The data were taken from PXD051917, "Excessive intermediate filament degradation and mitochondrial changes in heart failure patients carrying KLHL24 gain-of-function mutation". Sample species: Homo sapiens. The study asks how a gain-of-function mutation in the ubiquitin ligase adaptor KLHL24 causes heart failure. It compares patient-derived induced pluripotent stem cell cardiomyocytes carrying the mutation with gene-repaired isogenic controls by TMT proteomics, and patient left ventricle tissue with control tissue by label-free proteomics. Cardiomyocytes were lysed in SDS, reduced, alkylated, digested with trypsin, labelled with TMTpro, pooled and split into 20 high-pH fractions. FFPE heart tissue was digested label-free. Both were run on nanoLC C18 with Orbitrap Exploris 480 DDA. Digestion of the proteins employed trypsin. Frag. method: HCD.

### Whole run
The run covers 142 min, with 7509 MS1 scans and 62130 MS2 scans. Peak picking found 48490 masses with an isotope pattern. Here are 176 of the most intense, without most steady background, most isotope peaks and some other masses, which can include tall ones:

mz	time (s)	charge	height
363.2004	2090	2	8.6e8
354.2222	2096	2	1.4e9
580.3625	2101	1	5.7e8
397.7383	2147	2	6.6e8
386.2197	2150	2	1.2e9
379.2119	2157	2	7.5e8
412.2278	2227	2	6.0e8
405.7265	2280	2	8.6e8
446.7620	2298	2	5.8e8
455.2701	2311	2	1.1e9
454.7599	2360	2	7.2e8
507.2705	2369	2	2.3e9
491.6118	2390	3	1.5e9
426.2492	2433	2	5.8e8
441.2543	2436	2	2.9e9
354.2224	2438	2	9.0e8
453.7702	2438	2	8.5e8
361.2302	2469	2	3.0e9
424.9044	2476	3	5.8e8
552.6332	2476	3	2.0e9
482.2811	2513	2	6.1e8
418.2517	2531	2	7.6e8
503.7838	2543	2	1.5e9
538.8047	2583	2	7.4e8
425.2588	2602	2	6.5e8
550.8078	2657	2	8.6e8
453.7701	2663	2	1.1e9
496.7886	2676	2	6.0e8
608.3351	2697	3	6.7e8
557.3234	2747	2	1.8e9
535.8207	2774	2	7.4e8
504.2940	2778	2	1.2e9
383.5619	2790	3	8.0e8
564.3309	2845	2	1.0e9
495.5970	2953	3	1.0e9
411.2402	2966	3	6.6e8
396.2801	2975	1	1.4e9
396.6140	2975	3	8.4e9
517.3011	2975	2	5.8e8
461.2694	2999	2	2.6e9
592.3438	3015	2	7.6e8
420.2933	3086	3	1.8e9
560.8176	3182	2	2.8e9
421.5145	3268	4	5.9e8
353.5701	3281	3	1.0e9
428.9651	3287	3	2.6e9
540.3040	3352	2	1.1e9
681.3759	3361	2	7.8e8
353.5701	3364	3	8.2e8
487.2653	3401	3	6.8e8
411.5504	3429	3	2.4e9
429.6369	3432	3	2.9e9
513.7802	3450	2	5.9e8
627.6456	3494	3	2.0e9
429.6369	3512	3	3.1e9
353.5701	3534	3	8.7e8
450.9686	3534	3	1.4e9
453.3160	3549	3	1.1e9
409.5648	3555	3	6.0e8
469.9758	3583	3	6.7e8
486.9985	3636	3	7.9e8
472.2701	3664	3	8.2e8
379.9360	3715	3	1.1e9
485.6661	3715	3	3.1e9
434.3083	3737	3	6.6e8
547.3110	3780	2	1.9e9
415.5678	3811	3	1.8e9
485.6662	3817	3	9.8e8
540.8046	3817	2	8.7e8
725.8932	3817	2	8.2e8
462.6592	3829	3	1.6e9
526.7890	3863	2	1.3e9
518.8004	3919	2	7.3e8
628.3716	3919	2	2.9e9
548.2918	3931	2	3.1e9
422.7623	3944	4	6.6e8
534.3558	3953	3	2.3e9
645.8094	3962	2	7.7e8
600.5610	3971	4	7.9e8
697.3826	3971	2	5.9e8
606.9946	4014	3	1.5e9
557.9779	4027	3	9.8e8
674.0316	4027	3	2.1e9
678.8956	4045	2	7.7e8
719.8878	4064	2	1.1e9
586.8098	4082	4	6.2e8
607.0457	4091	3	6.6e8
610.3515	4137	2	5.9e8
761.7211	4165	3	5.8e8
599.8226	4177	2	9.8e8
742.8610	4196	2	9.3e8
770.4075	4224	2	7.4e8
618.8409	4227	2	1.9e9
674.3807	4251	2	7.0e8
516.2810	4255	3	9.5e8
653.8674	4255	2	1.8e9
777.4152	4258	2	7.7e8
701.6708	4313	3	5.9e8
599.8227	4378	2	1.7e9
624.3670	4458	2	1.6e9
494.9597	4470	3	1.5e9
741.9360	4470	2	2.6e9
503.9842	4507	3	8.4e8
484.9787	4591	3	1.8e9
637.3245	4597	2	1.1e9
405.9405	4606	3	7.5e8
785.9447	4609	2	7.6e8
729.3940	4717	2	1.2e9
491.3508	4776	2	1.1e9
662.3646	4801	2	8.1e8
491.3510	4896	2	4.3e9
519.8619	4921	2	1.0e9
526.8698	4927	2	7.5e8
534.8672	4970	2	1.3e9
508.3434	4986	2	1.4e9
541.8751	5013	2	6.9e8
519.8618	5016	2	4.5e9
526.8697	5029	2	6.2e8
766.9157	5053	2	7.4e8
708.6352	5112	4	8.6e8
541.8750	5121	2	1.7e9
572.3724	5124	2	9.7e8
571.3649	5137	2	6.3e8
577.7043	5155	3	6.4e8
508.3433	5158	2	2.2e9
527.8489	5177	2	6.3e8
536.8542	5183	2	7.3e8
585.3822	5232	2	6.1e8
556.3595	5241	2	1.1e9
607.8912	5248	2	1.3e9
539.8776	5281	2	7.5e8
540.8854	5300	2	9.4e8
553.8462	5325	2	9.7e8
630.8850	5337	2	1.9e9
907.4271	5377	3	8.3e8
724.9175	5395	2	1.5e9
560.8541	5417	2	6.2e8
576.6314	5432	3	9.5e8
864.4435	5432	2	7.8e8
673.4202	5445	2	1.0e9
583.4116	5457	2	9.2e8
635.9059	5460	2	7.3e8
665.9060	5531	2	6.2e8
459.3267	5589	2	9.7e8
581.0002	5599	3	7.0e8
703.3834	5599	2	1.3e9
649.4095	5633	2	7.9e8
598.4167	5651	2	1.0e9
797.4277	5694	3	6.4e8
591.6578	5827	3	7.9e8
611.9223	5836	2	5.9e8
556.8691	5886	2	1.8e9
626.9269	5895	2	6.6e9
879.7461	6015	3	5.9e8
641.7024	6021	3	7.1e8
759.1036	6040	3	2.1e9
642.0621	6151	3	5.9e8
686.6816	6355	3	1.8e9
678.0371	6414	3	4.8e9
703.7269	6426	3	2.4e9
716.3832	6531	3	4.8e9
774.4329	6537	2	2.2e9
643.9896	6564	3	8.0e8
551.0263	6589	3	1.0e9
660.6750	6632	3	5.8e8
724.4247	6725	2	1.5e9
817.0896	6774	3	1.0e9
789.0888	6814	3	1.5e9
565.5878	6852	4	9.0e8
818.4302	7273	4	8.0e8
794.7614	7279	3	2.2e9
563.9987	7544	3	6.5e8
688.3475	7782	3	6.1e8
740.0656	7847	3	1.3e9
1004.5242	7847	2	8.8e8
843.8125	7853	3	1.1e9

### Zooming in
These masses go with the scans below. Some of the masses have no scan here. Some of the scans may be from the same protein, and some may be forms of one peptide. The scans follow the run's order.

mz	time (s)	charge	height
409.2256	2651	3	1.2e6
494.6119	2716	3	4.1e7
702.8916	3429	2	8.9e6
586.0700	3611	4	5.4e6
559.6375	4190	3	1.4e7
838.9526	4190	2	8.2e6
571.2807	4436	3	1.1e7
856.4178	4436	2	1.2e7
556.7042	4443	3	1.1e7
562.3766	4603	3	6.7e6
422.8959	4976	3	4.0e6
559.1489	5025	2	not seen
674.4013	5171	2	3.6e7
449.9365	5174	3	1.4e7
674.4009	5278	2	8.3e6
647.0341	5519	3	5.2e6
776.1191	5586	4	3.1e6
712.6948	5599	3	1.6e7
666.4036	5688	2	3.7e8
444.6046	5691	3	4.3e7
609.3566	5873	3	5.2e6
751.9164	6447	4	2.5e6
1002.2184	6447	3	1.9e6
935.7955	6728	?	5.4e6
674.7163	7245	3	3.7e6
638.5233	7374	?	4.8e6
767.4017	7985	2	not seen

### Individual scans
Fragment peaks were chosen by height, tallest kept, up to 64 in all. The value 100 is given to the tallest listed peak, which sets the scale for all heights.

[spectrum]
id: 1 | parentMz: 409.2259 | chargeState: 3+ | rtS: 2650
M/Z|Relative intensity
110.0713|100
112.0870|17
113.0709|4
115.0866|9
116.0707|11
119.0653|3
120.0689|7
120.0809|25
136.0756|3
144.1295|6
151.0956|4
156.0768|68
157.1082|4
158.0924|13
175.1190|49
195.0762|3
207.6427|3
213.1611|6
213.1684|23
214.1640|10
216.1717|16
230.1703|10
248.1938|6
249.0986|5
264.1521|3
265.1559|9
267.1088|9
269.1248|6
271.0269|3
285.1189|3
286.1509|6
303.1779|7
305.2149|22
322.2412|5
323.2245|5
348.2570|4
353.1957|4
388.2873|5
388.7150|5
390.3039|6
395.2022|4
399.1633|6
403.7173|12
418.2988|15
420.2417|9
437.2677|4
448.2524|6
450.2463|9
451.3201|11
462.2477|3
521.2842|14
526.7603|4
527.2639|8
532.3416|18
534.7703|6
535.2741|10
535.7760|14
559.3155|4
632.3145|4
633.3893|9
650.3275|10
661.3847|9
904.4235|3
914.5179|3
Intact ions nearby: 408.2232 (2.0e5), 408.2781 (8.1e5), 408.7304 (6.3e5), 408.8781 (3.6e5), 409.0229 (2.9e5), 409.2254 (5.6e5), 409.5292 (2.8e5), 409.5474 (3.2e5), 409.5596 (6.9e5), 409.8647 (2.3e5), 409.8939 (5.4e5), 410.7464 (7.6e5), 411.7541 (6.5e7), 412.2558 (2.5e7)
Rank 1: (tmtpro)-DREAFQR
Estimated confidence: almost certain
Protein: Ribonuclease P protein subunit p21 (RPP21, Q9H633)
Annotation:
175.1190: y1
303.1779: y2
450.2463: y3
521.2842: y4
650.3275: y5
403.7173: y6++
420.2417: b1
353.1957: b3++
388.7150: b4++
462.2477: b5++
157.1082: y1-H2O
158.0924: y1-NH3
286.1509: y2-NH3
632.3145: y5-H2O
395.2022: y6-NH3++
559.3155: b2-NH3
112.0870: R-NH3 immonium
120.0809: F immonium
305.2149: whole tag

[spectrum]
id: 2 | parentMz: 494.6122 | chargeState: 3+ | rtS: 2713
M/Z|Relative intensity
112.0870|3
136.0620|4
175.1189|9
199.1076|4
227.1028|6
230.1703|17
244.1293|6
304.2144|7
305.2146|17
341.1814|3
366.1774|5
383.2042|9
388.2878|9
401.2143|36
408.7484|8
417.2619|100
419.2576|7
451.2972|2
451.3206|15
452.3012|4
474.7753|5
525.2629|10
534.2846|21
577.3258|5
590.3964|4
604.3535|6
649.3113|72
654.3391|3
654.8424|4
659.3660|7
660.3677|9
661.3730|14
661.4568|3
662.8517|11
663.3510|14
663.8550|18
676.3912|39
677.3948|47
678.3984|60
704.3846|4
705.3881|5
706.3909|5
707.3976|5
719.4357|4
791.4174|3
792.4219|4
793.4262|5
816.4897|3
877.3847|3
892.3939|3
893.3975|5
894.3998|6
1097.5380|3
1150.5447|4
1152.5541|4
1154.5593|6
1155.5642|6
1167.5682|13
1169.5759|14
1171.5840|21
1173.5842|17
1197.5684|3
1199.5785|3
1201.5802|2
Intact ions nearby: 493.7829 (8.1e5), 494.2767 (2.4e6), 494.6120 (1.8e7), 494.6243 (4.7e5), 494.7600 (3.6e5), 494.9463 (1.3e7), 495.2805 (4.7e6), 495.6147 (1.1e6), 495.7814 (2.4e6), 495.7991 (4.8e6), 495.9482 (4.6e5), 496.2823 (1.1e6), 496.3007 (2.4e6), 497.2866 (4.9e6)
Rank 1: (tmtpro)-NDDPERK(tmtpro)
Estimated confidence: almost certain
Protein: Ras-related protein Rab-35 (RAB35, Q15286)
Annotation:
451.3206: y1
304.2144: y2++
417.2619: y4++
474.7753: y5++
419.2576: b1
534.2846: b2
649.3113: b3
590.3964: y2-NH3
719.4357: y3-NH3
816.4897: y4-NH3
408.7484: y4-NH3++
383.2042: PER internal
112.0870: R-NH3 immonium
305.2146: whole tag

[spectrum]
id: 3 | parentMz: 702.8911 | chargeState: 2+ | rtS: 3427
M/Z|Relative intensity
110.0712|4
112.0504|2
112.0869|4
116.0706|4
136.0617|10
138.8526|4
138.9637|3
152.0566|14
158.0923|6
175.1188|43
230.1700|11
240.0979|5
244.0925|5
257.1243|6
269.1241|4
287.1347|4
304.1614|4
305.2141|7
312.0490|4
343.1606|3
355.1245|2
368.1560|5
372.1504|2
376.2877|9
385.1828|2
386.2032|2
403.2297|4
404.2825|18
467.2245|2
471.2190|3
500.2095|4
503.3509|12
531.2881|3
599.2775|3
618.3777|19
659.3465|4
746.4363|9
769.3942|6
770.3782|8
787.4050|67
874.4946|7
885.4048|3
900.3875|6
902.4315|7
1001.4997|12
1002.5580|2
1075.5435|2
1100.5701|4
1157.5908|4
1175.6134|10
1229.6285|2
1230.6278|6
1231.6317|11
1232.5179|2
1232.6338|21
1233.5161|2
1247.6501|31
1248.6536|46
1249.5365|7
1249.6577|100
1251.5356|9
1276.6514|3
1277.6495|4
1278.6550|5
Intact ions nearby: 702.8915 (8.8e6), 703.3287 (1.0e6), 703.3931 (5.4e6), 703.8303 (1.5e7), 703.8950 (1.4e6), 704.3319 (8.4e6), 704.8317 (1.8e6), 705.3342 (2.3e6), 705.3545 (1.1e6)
Rank 1: (tmtpro)-VVDQQQVER
Estimated confidence: almost certain
Protein: Transcriptional regulator ATRX (ATRX, P46100)
Annotation:
175.1188: y1
304.1614: y2
403.2297: y3
531.2881: y4
659.3465: y5
787.4050: y6
902.4315: y7
1001.4997: y8
404.2825: b1
503.3509: b2
618.3777: b3
746.4363: b4
874.4946: b5
1002.5580: b6
158.0923: y1-NH3
287.1347: y2-NH3
386.2032: y3-NH3
769.3942: y6-H2O
770.3782: y6-NH3
885.4048: y7-NH3
376.2877: a1
343.1606: VDQ internal
372.1504: DQQ internal
385.1828: QQQ internal
471.2190: VDQQ internal
500.2095: DQQQ internal
112.0869: R-NH3 immonium
305.2141: whole tag

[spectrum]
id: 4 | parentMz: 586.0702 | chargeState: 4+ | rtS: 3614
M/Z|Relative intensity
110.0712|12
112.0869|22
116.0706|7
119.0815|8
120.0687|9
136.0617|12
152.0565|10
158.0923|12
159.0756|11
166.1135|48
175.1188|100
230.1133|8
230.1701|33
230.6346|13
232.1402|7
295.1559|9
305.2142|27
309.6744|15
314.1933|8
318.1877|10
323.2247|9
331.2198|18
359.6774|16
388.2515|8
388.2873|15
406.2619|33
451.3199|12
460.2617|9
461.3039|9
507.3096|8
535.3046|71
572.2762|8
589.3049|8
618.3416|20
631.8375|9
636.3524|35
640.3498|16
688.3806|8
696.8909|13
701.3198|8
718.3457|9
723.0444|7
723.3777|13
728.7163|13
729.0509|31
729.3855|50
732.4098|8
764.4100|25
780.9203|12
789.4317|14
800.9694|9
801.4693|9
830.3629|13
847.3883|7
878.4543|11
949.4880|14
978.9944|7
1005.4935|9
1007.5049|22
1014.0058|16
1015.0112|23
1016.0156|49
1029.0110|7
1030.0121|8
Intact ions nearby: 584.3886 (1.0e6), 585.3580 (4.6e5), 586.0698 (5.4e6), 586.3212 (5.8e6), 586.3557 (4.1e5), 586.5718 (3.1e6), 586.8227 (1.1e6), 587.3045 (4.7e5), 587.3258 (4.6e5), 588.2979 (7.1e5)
Rank 1: (tmtpro)-TETQNALK(tmtpro)EEEERR
Estimated confidence: almost certain
Protein: Transcriptional regulator ATRX (ATRX, P46100)
Annotation:
175.1188: y1
331.2198: y2
166.1135: y2++
460.2617: y3
230.6346: y3++
589.3049: y4
295.1559: y4++
718.3457: y5
359.6774: y5++
847.3883: y6
640.3498: y7++
696.8909: y8++
732.4098: y9++
789.4317: y10++
406.2619: b1
535.3046: b2
636.3524: b3
764.4100: b4
878.4543: b5
949.4880: b6
158.0923: y1-NH3
314.1933: y2-NH3
572.2762: y4-NH3
701.3198: y5-NH3
830.3629: y6-NH3
631.8375: y7-NH3++
688.3806: y8-NH3++
780.9203: y10-NH3++
618.3416: b3-H2O
507.3096: a2
230.1133: TQ internal
112.0869: R-NH3 immonium
305.2142: whole tag

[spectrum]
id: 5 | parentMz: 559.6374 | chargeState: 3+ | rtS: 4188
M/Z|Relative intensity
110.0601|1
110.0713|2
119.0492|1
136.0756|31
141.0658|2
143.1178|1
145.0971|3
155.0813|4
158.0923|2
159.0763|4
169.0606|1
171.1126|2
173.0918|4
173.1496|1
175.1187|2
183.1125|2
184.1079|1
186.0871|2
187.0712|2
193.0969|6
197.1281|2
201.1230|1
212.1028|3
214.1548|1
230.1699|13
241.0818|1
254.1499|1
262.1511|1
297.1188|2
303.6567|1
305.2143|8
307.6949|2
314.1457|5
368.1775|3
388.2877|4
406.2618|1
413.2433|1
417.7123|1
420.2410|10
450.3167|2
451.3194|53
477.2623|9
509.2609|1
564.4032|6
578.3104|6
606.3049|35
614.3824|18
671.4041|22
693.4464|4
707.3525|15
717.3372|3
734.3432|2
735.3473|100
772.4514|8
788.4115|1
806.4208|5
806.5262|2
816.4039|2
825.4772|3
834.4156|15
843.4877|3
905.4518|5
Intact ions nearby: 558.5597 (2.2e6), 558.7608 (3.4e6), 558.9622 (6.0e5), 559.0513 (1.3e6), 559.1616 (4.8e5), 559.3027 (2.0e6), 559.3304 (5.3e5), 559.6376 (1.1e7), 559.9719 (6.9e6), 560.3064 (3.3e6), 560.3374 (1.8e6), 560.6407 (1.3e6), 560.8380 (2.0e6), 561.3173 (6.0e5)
Rank 1: (tmtpro)-DGEEVATGYK(tmtpro)
Estimated confidence: almost certain
Protein: Arylsulfatase B (ARSB, P15848)
Annotation:
451.3194: y1
614.3824: y2
307.6949: y2++
671.4041: y3
772.4514: y4
843.4877: y5
420.2410: b1
477.2623: b2
606.3049: b3
735.3473: b4
834.4156: b5
905.4518: b6
825.4772: y5-H2O
413.2433: y5-H2O++
717.3372: b4-H2O
816.4039: b5-H2O
578.3104: a3
707.3525: a4
806.4208: a5
141.0658: TG-H2O internal
143.1178: VA-CO internal
145.0971: AT-CO internal
155.0813: AT-H2O internal
159.0763: TG internal
169.0606: GE-H2O internal
171.1126: VA internal
173.0918: AT internal
187.0712: GE internal
136.0756: Y immonium
305.2143: whole tag

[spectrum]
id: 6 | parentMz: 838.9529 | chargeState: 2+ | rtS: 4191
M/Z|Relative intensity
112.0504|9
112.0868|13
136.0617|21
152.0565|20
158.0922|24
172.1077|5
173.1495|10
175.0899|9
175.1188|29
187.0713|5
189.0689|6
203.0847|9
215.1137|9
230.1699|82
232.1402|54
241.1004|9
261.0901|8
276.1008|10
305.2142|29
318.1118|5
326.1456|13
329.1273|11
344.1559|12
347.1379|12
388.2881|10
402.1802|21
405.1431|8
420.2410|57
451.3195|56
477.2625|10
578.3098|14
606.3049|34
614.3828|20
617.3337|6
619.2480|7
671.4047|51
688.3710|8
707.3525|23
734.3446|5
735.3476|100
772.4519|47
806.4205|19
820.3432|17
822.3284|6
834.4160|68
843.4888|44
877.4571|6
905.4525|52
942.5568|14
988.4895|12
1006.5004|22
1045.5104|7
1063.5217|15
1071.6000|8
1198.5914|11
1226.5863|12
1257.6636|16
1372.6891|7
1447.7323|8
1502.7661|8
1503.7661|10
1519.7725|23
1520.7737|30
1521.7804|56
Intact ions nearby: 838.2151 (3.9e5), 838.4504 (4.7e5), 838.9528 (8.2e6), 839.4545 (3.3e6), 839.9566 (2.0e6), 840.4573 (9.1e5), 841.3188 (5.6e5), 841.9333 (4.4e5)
The same neutral mass as scan 5, at another charge and at about the same time. Shared peaks include scan 5's b4, b5, b6, y1, y2, y3, y4 and y5.
Rank 1: (tmtpro)-DGEEVATGYK(tmtpro)
Estimated confidence: almost certain
Protein: Arylsulfatase B (ARSB, P15848)
Annotation:
451.3195: y1
614.3828: y2
671.4047: y3
772.4519: y4
843.4888: y5
942.5568: y6
1071.6000: y7
1257.6636: y9
420.2410: b1
477.2625: b2
606.3049: b3
735.3476: b4
834.4160: b5
905.4525: b6
1006.5004: b7
1063.5217: b8
1226.5863: b9
988.4895: b7-H2O
1045.5104: b8-H2O
578.3098: a3
707.3525: a4
806.4205: a5
877.4571: a6
1198.5914: a9
187.0713: GE internal
305.2142: whole tag

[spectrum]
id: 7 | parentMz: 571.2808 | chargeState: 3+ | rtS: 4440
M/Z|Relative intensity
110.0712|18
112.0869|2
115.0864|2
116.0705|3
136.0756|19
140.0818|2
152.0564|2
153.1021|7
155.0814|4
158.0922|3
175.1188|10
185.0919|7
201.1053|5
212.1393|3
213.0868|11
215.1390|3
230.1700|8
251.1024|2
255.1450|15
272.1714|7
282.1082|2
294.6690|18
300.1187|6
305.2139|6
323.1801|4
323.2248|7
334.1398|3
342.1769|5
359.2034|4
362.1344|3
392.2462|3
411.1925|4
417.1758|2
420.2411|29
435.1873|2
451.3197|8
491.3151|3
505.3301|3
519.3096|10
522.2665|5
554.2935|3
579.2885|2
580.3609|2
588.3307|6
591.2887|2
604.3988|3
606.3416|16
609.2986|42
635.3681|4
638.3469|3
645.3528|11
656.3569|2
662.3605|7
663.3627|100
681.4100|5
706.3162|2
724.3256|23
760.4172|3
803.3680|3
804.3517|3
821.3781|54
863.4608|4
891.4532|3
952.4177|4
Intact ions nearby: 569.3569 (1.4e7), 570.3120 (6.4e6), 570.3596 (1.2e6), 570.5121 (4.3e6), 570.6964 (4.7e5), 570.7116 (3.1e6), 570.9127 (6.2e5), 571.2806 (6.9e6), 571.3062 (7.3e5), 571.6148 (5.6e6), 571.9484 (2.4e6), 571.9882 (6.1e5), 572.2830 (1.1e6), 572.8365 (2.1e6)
Rank 1: (tmtpro)-DVSGPMPDSYSPR
Estimated confidence: almost certain
Protein: Valine--tRNA ligase (VARS1, P26640)
Annotation:
175.1188: y1
272.1714: y2
359.2034: y3
522.2665: y4
609.2986: y5
724.3256: y6
821.3781: y7
411.1925: y7++
952.4177: y8
420.2411: b1
519.3096: b2
606.3416: b3
663.3627: b4
760.4172: b5
891.4532: b6
158.0922: y1-NH3
255.1450: y2-NH3
342.1769: y3-NH3
591.2887: y5-H2O
706.3162: y6-H2O
803.3680: y7-H2O
804.3517: y7-NH3
588.3307: b3-H2O
645.3528: b4-H2O
392.2462: a1
491.3151: a2
635.3681: a4
863.4608: a6
155.0814: GP internal
185.0919: SP internal
213.0868: PD internal
251.1024: SY internal
282.1082: PDS-H2O internal
300.1187: PDS internal
435.1873: SYSP internal
112.0869: R-NH3 immonium
136.0756: Y immonium
305.2139: whole tag

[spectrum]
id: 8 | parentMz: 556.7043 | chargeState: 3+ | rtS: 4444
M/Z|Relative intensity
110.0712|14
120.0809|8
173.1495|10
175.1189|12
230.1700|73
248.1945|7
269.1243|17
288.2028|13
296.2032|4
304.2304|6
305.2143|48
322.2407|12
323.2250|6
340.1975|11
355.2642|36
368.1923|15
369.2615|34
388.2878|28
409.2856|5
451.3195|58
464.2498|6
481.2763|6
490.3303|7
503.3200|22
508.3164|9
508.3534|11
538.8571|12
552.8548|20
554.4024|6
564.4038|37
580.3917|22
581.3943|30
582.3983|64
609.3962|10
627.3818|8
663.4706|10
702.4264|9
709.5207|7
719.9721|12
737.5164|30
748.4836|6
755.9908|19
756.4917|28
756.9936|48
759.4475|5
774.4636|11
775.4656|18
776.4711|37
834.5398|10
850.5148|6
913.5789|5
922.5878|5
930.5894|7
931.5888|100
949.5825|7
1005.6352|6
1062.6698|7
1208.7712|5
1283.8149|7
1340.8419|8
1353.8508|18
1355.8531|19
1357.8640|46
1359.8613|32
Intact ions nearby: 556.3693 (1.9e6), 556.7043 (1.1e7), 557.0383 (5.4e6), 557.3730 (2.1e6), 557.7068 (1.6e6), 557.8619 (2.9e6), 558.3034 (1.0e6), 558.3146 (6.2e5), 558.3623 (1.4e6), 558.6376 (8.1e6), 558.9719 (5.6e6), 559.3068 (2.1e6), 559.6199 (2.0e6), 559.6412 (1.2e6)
Rank 1: (tmtpro)-K(tmtpro)PGNVLK(tmtpro)
Estimated confidence: almost certain
Protein: Neuropilin-1 (NRP1, O14786)
Annotation:
451.3195: y1
564.4038: y2
663.4706: y3
834.5398: y5
931.5888: y6
737.5164: b1
369.2615: b1++
1005.6352: b4
503.3200: b4++
552.8548: b5++
609.3962: b6++
709.5207: a1
269.1243: PGN internal
368.1923: PGNV internal
481.2763: PGNVL internal
305.2143: whole tag

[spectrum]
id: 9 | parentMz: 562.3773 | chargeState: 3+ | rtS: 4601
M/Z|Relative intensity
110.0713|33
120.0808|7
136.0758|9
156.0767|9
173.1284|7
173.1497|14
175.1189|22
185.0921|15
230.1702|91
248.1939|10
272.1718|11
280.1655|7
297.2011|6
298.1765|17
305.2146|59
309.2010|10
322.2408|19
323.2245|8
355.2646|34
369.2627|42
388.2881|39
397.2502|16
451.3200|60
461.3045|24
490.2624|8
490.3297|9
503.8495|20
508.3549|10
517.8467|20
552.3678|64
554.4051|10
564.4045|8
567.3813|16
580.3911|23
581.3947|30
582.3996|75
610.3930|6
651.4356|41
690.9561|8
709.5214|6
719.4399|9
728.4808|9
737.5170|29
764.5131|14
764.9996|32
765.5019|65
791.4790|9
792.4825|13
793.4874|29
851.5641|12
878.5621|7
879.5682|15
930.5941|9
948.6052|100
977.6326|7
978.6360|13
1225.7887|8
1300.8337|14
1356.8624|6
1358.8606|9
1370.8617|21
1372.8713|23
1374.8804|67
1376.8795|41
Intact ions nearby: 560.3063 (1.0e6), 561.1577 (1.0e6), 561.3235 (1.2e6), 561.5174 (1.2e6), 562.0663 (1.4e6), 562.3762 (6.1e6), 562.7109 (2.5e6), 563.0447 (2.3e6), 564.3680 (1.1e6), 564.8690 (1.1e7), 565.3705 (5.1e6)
Rank 1: (tmtpro)-K(tmtpro)PSIVTK(tmtpro)
Estimated confidence: almost certain
Protein: Transcriptional regulator ATRX (ATRX, P46100)
Annotation:
451.3200: y1
552.3678: y2
651.4356: y3
764.5131: y4
948.6052: y6
737.5170: b1
369.2627: b1++
461.3045: b3++
517.8467: b4++
567.3813: b5++
930.5941: y6-H2O
709.5214: a1
280.1655: PSI-H2O internal
298.1765: PSI internal
305.2146: whole tag

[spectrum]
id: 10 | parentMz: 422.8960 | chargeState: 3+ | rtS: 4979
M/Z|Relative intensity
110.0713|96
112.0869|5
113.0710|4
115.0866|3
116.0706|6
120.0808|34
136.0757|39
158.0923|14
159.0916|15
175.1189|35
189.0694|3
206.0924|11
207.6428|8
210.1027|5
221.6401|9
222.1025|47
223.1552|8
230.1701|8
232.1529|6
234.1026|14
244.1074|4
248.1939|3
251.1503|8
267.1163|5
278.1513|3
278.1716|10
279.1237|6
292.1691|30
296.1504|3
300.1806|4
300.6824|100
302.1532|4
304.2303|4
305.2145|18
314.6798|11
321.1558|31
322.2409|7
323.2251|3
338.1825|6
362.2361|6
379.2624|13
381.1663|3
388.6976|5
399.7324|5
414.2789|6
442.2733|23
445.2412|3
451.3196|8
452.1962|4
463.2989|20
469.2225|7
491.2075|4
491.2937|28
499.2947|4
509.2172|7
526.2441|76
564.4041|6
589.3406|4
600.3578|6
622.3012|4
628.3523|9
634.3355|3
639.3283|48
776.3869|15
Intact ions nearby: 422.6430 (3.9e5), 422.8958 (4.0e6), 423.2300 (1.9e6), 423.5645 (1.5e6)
Rank 1: (tmtpro)-WHLGMYR
Estimated confidence: almost certain
Protein: Arylsulfatase B (ARSB, P15848)
Annotation:
175.1189: y1
338.1825: y2
469.2225: y3
526.2441: y4
639.3283: y5
776.3869: y6
388.6976: y6++
491.2937: b1
628.3523: b2
314.6798: b2++
399.7324: b4++
158.0923: y1-NH3
321.1558: y2-NH3
452.1962: y3-NH3
509.2172: y4-NH3
622.3012: y5-NH3
463.2989: a1
600.3578: a2
189.0694: GM internal
223.1552: HL-CO internal
251.1503: HL internal
302.1532: LGM internal
110.0713: H immonium
112.0869: R-NH3 immonium
136.0757: Y immonium
159.0916: W immonium
305.2145: whole tag

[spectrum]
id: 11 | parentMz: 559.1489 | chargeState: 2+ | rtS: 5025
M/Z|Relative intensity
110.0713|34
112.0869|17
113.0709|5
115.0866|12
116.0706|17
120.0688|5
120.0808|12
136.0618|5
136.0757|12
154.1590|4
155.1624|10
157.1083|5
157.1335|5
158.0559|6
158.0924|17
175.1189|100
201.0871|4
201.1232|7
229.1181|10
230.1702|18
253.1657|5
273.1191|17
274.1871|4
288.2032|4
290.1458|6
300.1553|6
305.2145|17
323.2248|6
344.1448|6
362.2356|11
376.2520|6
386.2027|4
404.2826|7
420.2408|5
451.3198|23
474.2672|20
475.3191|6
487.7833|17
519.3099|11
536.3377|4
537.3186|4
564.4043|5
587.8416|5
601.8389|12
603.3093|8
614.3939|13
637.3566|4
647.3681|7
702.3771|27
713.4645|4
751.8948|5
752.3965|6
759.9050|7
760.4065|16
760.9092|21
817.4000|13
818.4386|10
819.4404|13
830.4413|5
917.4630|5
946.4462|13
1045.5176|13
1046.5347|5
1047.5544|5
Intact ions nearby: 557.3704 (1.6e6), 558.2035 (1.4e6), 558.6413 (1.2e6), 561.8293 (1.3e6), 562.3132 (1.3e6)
Rank 1: no peptide assigned

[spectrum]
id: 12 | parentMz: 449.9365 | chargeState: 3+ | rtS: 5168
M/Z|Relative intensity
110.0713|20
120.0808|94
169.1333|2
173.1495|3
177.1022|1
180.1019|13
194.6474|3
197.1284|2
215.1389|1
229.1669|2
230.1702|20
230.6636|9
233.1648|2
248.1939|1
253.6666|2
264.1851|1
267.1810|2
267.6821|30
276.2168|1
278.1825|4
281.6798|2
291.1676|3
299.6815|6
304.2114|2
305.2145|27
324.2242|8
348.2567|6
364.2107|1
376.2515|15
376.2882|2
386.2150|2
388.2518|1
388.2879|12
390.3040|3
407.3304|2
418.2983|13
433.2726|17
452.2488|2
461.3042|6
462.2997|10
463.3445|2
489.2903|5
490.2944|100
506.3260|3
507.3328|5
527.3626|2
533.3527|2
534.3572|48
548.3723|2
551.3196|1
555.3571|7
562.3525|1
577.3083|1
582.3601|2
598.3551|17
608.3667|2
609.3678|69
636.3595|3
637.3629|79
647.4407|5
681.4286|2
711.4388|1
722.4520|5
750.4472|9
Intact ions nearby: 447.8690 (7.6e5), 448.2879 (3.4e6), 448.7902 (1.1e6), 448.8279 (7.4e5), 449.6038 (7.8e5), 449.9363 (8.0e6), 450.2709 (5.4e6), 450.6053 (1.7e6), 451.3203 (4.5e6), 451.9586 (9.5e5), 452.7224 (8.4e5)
Rank 1: (tmtpro)-AGGFLM(ox)K(tmtpro)
Estimated confidence: almost certain
Protein: Phosphoglycerate kinase 1 (PGK1, P00558)
Annotation:
598.3551: y2
299.6815: y2++
711.4388: y3
376.2515: b1
433.2726: b2
490.2944: b3
637.3629: b4
750.4472: b5
534.3572: y2-CH4SO
267.6821: y2-CH4SO++
291.1676: y2-NH3++
647.4407: y3-CH4SO
348.2567: a1
462.2997: a3
609.3678: a4
722.4520: a5
120.0808: F immonium
305.2145: whole tag

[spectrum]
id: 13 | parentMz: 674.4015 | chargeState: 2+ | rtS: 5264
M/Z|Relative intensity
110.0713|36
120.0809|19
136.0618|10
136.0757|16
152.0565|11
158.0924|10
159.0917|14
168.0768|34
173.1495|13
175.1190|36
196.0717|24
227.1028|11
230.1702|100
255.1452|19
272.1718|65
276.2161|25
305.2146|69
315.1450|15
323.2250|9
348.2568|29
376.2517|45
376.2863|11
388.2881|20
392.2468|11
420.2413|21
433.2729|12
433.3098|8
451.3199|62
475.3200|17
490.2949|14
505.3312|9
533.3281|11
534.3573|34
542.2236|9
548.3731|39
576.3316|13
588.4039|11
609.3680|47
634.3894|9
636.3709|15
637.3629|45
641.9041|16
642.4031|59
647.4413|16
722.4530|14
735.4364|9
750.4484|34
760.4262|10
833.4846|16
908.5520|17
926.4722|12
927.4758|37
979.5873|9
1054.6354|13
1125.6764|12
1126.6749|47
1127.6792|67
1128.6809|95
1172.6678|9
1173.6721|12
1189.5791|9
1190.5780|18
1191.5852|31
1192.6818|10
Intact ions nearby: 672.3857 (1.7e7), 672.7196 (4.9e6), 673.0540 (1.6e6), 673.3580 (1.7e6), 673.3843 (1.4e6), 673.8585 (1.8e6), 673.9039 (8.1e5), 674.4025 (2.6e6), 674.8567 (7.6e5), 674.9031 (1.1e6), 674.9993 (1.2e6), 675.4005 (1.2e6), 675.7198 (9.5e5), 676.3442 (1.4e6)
The same neutral mass as scan 12, in a different charge state, but 2 min later. Recurring here: that scan's b1, b2, b3, b4 and b5.
Rank 1: (tmtpro)-AGGFLM(ox)K(tmtpro)
Estimated confidence: almost certain
Protein: Phosphoglycerate kinase 1 (PGK1, P00558)
Annotation:
451.3199: y1
376.2517: b1
433.2729: b2
490.2949: b3
637.3629: b4
750.4484: b5
433.3098: y1-H2O
534.3573: y2-CH4SO
647.4413: y3-CH4SO
908.5520: y6-CH4SO
833.4846: b6-CH4SO
348.2568: a1
609.3680: a4
722.4530: a5
642.4031: p-CH4SO++
120.0809: F immonium
305.2146: whole tag

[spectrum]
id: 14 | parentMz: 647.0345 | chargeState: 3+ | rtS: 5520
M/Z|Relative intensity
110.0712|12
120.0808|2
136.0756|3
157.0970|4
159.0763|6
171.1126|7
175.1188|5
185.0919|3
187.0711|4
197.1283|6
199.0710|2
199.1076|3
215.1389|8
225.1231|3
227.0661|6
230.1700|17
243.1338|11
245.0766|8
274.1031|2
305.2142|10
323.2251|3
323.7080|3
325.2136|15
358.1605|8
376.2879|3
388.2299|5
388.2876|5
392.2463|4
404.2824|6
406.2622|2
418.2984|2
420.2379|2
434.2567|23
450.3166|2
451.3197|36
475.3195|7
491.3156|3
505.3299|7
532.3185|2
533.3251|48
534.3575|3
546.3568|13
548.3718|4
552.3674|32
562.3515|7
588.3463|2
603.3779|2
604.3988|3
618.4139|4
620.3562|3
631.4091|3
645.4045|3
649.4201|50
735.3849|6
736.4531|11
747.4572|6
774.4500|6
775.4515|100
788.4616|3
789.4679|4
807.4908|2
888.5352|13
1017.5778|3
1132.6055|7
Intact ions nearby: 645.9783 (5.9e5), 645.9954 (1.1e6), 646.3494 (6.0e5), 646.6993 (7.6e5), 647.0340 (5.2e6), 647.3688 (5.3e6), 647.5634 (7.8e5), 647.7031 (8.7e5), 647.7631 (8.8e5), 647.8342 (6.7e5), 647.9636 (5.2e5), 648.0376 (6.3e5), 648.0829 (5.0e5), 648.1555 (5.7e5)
Rank 1: (tmtpro)-EVIEIEDASPTK(tmtpro)
Estimated confidence: almost certain
Protein: Transcriptional regulator ATRX (ATRX, P46100)
Annotation:
451.3197: y1
552.3674: y2
649.4201: y3
325.2136: y3++
736.4531: y4
807.4908: y5
434.2567: b1
533.3251: b2
775.4515: b4
888.5352: b5
1017.5778: b6
1132.6055: b7
534.3575: y2-H2O
631.4091: y3-H2O
406.2622: a1
505.3299: a2
618.4139: a3
747.4572: a4
157.0970: SP-CO internal
159.0763: AS internal
171.1126: PT-CO internal
185.0919: SP internal
187.0711: DA internal
199.1076: PT internal
215.1389: IE-CO internal
225.1231: IE-H2O internal
227.0661: ED-H2O internal
243.1338: IE internal
245.0766: ED internal
274.1031: DAS internal
358.1605: IED internal
305.2142: whole tag
Looks chimeric with: (tmtpro)-SVEDAQDVSLALTQR (3+), giving y1 175.1188, b2 491.3156, y5 588.3463, b3 620.3562, b4 735.3849, y7 788.4616

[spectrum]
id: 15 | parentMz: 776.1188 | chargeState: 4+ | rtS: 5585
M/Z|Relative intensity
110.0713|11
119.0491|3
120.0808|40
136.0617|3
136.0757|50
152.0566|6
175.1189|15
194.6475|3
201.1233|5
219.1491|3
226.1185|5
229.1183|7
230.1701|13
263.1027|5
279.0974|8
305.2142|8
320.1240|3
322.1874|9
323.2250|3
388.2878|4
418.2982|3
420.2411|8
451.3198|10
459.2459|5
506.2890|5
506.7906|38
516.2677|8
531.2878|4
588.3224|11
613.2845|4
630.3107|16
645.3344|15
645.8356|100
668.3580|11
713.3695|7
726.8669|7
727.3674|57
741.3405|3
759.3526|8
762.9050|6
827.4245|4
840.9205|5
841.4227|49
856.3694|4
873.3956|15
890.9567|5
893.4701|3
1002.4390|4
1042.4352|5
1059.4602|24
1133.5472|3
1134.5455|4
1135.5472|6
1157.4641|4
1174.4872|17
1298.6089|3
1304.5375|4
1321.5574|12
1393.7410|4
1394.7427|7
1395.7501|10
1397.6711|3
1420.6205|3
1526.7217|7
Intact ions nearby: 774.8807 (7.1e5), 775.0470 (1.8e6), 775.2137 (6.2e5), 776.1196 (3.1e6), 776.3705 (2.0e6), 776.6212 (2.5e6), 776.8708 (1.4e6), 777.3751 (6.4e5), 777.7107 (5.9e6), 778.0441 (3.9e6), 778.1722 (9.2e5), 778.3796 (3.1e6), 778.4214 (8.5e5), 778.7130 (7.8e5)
Rank 1: (tmtpro)-DC(cam)K(tmtpro)YDYVEVFDGENENGHFR
Estimated confidence: almost certain
Protein: Neuropilin-1 (NRP1, O14786)
Annotation:
175.1189: y1
322.1874: y2
459.2459: y3
516.2677: y4
630.3107: y5
759.3526: y6
873.3956: y7
1002.4390: y8
1059.4602: y9
1174.4872: y10
1321.5574: y11
1420.6205: y12
420.2411: b1
506.7906: b3++
588.3224: b4++
645.8356: b5++
727.3674: b6++
841.4227: b8++
890.9567: b9++
613.2845: y5-NH3
741.3405: y6-H2O
856.3694: y7-NH3
1042.4352: y9-NH3
1157.4641: y10-NH3
1304.5375: y11-NH3
201.1233: VE-CO internal
229.1183: VE internal
263.1027: FD internal
279.0974: YD internal
320.1240: FDG internal
110.0713: H immonium
120.0808: F immonium
136.0757: Y immonium
305.2142: whole tag

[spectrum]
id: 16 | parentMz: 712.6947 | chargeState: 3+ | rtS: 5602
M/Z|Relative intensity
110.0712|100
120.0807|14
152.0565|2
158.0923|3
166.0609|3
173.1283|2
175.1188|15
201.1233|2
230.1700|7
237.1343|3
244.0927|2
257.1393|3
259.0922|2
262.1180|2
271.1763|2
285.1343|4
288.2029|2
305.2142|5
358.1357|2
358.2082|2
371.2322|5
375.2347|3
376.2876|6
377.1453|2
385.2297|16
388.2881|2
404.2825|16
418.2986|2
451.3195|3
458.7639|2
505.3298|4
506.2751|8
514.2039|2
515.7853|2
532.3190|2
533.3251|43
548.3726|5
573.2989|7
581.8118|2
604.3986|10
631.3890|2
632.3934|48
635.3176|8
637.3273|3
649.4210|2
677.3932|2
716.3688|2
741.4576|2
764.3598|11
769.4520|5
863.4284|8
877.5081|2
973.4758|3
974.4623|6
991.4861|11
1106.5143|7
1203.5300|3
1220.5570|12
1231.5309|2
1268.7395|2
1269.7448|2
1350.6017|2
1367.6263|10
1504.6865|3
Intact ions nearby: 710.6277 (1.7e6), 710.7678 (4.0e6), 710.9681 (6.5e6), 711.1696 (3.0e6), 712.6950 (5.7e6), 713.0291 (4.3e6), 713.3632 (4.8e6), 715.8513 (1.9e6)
Rank 1: (tmtpro)-VEVHFNDQVEEMSIR
Estimated confidence: almost certain
Protein: Tubulin-specific chaperone cofactor E-like protein (TBCEL, Q5QJ74)
Annotation:
175.1188: y1
288.2029: y2
375.2347: y3
506.2751: y4
635.3176: y5
764.3598: y6
863.4284: y7
991.4861: y8
1106.5143: y9
1220.5570: y10
1367.6263: y11
1504.6865: y12
404.2825: b1
533.3251: b2
632.3934: b3
769.4520: b4
385.2297: b4++
458.7639: b5++
515.7853: b6++
573.2989: b7++
637.3273: b8++
158.0923: y1-NH3
271.1763: y2-NH3
358.2082: y3-NH3
973.4758: y8-H2O
974.4623: y8-NH3
1203.5300: y10-NH3
1350.6017: y11-NH3
376.2876: a1
505.3298: a2
604.3986: a3
741.4576: a4
173.1283: SI-CO internal
201.1233: SI internal
237.1343: VH internal
244.0927: DQ internal
257.1393: HF-CO internal
259.0922: EE internal
262.1180: FN internal
285.1343: HF internal
358.1357: NDQ internal
377.1453: FND internal
514.2039: HFND internal
110.0712: H immonium
120.0807: F immonium
305.2142: whole tag

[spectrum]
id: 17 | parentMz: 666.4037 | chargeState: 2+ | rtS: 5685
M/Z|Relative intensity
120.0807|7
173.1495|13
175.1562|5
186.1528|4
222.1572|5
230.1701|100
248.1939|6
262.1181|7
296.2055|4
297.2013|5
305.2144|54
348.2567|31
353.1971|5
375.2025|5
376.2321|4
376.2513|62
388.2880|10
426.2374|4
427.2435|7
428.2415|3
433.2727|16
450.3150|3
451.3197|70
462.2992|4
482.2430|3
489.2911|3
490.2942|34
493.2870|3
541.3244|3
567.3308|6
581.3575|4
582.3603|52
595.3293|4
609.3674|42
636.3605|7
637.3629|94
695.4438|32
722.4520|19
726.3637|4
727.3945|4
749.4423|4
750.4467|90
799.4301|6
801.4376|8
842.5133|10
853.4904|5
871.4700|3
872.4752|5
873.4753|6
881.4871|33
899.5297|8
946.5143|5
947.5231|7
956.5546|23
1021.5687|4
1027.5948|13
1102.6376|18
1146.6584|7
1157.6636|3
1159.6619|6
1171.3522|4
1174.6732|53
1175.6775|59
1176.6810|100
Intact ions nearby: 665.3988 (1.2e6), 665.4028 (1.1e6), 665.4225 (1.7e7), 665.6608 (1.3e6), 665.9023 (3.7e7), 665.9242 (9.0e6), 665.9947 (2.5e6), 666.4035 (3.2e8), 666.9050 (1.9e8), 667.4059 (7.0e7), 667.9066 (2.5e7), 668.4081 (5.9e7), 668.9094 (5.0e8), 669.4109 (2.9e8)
Against scan 12, this peptide measures about 15.99 Da lighter. The peaks in common include scan 12's b1, b2, b3, b4 and b5. Shifted by that mass: scan 12's y2 to 582.3603, y3 to 695.4438.
Rank 1: (tmtpro)-AGGFLMK(tmtpro)
Estimated confidence: almost certain
Protein: Phosphoglycerate kinase 1 (PGK1, P00558)
Annotation:
451.3197: y1
582.3603: y2
695.4438: y3
842.5133: y4
899.5297: y5
956.5546: y6
376.2513: b1
433.2727: b2
490.2942: b3
637.3629: b4
750.4467: b5
881.4871: b6
348.2567: a1
462.2992: a3
609.3674: a4
722.4520: a5
853.4904: a6
262.1181: GGF internal
375.2025: GGFL internal
120.0807: F immonium
305.2144: whole tag

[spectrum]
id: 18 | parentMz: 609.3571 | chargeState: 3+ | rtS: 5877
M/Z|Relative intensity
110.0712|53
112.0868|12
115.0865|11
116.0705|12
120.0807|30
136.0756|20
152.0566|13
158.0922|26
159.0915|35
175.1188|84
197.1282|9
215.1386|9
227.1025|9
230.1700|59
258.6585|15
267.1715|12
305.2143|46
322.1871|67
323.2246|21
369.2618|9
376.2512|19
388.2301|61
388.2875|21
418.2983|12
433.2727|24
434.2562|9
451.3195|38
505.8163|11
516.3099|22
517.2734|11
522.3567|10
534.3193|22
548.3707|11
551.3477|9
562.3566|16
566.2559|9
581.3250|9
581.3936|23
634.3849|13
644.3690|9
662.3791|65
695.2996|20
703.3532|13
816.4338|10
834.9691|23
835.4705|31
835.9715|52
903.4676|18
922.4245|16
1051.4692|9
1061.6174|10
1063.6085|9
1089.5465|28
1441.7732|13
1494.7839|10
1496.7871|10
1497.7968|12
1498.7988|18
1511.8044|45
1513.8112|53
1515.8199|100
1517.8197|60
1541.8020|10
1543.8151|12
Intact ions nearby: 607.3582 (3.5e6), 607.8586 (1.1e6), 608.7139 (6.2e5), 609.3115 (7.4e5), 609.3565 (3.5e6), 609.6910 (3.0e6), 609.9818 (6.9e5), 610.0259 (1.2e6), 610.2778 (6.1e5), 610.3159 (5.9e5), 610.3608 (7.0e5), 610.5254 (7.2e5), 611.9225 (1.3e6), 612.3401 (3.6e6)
Rank 1: (tmtpro)-K(tmtpro)WSLWEGGVR
Estimated confidence: almost certain
Protein: Arylsulfatase B (ARSB, P15848)
Annotation:
175.1188: y1
388.2301: y4
517.2734: y5
703.3532: y6
816.4338: y7
903.4676: y8
1089.5465: y9
369.2618: b1++
505.8163: b3++
562.3566: b4++
158.0922: y1-NH3
112.0868: R-NH3 immonium
159.0915: W immonium
305.2143: whole tag

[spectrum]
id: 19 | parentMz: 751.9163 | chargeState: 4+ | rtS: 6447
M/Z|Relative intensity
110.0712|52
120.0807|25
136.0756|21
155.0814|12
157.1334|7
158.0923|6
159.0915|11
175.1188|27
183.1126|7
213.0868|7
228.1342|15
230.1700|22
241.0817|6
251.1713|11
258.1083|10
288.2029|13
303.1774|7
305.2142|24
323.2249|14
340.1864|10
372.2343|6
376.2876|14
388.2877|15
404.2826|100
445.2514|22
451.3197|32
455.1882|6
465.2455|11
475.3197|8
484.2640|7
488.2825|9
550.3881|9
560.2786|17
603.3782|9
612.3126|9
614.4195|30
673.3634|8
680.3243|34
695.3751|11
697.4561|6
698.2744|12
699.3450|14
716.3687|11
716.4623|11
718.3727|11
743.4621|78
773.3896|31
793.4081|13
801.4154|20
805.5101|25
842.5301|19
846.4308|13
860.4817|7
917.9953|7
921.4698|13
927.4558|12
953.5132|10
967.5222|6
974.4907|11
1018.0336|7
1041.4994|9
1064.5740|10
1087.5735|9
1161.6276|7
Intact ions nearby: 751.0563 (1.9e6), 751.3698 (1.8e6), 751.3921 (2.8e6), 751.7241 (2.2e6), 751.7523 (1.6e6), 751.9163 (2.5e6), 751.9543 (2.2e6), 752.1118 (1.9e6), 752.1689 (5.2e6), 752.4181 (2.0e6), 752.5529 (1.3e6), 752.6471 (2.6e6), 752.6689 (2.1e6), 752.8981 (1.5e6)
Rank 1: (tmtpro)-VPLEVQEADEAK(tmtpro)LQQTEAELR
Estimated confidence: almost certain
Protein: Valine--tRNA ligase (VARS1, P26640)
Annotation:
175.1188: y1
288.2029: y2
488.2825: y4
718.3727: y6
846.4308: y7
974.4907: y8
1087.5735: y9
860.4817: y12++
917.9953: y13++
953.5132: y14++
1018.0336: y15++
404.2826: b1
614.4195: b3
743.4621: b4
842.5301: b5
158.0923: y1-NH3
376.2876: a1
340.1864: PLE internal
305.2142: whole tag
Looks chimeric with: (tmtpro)-EMDLQVQNAMDQLEQR (3+), giving y2 303.1774, y5 673.3634, b3 680.3243, b4 793.4081, b5 921.4698

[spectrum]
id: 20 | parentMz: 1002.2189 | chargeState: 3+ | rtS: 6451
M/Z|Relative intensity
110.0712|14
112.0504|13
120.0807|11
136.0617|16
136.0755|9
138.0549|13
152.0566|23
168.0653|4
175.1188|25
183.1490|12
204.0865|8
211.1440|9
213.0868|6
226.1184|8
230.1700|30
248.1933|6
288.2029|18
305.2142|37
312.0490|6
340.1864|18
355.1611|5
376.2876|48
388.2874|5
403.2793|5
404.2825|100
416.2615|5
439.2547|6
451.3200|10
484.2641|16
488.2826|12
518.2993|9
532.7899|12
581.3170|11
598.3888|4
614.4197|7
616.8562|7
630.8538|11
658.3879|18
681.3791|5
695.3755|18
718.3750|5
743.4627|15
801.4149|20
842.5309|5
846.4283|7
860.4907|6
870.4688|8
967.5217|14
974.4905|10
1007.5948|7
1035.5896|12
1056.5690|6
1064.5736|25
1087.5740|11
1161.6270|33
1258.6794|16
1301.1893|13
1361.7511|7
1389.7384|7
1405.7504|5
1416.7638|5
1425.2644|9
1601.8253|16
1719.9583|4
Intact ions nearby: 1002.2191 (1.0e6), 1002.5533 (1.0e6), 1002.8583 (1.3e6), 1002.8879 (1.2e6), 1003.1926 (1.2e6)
Same neutral mass as scan 19, at another charge and at about the same time. The peaks in common include that scan's b5, y1, y2, y4, y6, y7, y8 and y9.
Rank 1: (tmtpro)-VPLEVQEADEAK(tmtpro)LQQTEAELR
Estimated confidence: almost certain
Protein: Valine--tRNA ligase (VARS1, P26640)
Annotation:
175.1188: y1
288.2029: y2
488.2826: y4
718.3750: y6
846.4283: y7
974.4905: y8
1087.5740: y9
1719.9583: y12
1301.1893: y20++
404.2825: b1
614.4197: b3
743.4627: b4
842.5309: b5
376.2876: a1
340.1864: PLE internal
439.2547: PLEV internal
305.2142: whole tag
Looks chimeric with: (tmtpro)-VREAFQPQEPDFPPPPPDLEQLR (3+), giving y3 416.2615, y5 658.3879, y7 870.4688, y8 967.5217, b6 1035.5896, y9 1064.5736, y10 1161.6270, y11 1258.6794, b9 1389.7384, y12 1405.7504, b11 1601.8253

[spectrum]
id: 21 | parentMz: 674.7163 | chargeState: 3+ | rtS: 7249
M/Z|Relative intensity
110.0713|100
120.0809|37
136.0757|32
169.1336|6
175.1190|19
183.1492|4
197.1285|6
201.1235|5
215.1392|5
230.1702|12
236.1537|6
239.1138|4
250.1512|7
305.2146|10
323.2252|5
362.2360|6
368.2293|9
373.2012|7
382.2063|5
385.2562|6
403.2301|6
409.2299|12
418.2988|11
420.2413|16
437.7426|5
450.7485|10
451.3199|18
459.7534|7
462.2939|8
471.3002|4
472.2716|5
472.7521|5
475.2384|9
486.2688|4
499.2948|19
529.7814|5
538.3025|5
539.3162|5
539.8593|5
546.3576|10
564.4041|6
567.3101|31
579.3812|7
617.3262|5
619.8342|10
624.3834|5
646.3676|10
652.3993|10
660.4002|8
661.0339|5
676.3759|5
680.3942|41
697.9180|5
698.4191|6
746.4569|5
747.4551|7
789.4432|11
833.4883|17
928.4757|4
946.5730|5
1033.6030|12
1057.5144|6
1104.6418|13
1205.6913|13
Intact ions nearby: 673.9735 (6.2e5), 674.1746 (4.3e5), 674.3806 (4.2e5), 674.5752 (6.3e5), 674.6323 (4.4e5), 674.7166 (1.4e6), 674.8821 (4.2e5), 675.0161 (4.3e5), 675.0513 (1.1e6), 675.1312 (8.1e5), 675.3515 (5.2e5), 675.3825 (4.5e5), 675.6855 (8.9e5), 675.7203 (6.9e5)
Rank 1: (tmtpro)-DFIHTASISFLTPLR
Estimated confidence: almost certain
Protein: Endophilin-B2 (SH3GLB2, Q9NR46)
Annotation:
175.1190: y1
385.2562: y3
746.4569: y6
833.4883: y7
946.5730: y8
1033.6030: y9
1104.6418: y10
1205.6913: y11
420.2413: b1
567.3101: b2
680.3942: b3
409.2299: b4++
459.7534: b5++
368.2293: y3-NH3
450.7485: b5-H2O++
486.2688: b6-H2O++
529.7814: b7-H2O++
539.3162: a2
652.3993: a3
197.1285: LT-H2O internal
201.1235: SI internal
215.1392: LT internal
239.1138: HT internal
110.0713: H immonium
120.0809: F immonium
305.2146: whole tag
Looks chimeric with: (tmtpro)-LQNEIEDLM(ox)VDVER (3+), giving y3 403.2301, b2 546.3576, y5 617.3262, b3 660.4002, b4 789.4432

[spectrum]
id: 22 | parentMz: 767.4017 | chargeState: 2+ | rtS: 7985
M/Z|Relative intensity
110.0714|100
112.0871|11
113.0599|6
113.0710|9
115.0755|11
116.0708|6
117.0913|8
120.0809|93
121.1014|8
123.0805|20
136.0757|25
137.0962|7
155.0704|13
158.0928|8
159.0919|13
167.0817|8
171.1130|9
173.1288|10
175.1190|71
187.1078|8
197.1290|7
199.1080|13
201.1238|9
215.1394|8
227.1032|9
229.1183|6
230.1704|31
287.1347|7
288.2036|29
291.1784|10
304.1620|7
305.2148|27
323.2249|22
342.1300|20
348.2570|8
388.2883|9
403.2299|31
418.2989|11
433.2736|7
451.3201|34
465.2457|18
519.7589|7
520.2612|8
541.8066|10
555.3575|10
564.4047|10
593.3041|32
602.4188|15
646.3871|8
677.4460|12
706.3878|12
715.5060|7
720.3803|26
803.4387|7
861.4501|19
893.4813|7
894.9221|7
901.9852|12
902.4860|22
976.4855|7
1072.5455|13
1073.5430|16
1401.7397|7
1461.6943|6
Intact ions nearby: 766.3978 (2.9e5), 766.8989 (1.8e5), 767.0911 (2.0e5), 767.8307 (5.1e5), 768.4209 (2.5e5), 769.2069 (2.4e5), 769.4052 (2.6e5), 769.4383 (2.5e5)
Rank 1: no peptide assigned

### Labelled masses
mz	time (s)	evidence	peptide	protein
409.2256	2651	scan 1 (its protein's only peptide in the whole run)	(tmtpro)-DREAFQR	RPP21 (rests on one peptide)
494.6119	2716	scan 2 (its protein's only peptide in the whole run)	(tmtpro)-NDDPERK(tmtpro)	RAB35 (rests on one peptide)
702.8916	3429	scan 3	(tmtpro)-VVDQQQVER	ATRX
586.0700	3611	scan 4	(tmtpro)-TETQNALK(tmtpro)EEEERR	ATRX
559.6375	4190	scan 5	(tmtpro)-DGEEVATGYK(tmtpro)	ARSB
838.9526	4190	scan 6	(tmtpro)-DGEEVATGYK(tmtpro)	ARSB
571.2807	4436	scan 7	(tmtpro)-DVSGPMPDSYSPR	VARS1
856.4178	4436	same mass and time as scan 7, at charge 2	(tmtpro)-DVSGPMPDSYSPR	VARS1
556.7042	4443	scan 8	(tmtpro)-K(tmtpro)PGNVLK(tmtpro)	NRP1
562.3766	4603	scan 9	(tmtpro)-K(tmtpro)PSIVTK(tmtpro)	ATRX
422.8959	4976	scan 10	(tmtpro)-WHLGMYR	ARSB
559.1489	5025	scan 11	unassigned	-
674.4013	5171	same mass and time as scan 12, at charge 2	(tmtpro)-AGGFLM(ox)K(tmtpro)	PGK1
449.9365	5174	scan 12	(tmtpro)-AGGFLM(ox)K(tmtpro)	PGK1
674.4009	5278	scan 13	(tmtpro)-AGGFLM(ox)K(tmtpro)	PGK1
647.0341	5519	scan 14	(tmtpro)-EVIEIEDASPTK(tmtpro)	ATRX
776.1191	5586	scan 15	(tmtpro)-DC(cam)K(tmtpro)YDYVEVFDGENENGHFR	NRP1
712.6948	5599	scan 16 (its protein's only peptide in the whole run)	(tmtpro)-VEVHFNDQVEEMSIR	TBCEL (rests on one peptide)
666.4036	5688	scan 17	(tmtpro)-AGGFLMK(tmtpro)	PGK1
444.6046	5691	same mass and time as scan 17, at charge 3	(tmtpro)-AGGFLMK(tmtpro)	PGK1
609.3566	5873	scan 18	(tmtpro)-K(tmtpro)WSLWEGGVR	ARSB
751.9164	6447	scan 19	(tmtpro)-VPLEVQEADEAK(tmtpro)LQQTEAELR	VARS1
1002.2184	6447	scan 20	(tmtpro)-VPLEVQEADEAK(tmtpro)LQQTEAELR	VARS1
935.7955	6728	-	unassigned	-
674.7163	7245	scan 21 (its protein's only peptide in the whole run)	(tmtpro)-DFIHTASISFLTPLR	SH3GLB2 (rests on one peptide)
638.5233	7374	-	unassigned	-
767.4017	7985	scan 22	unassigned	-

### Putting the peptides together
- Scans 3, 4, 9 and 14: 4 peptides of Transcriptional regulator ATRX (ATRX, P46100). These scans cover residues 82-88, 1491-1504, 1519-1530 and 2189-2197 of its 2492 residues.
- Scans 5, 6, 10 and 18: 3 peptides of Arylsulfatase B (ARSB, P15848). These scans cover residues 146-152, 198-207 and 318-327 of its 533 residues.
- Scans 7, 19 and 20: 2 peptides of Valine--tRNA ligase (VARS1, P26640). These scans cover residues 291-303 and 1231-1251 of its 1264 residues.
- Scans 8 and 15: 2 peptides of Neuropilin-1 (NRP1, O14786). These scans cover residues 81-100 and 846-852 of its 923 residues.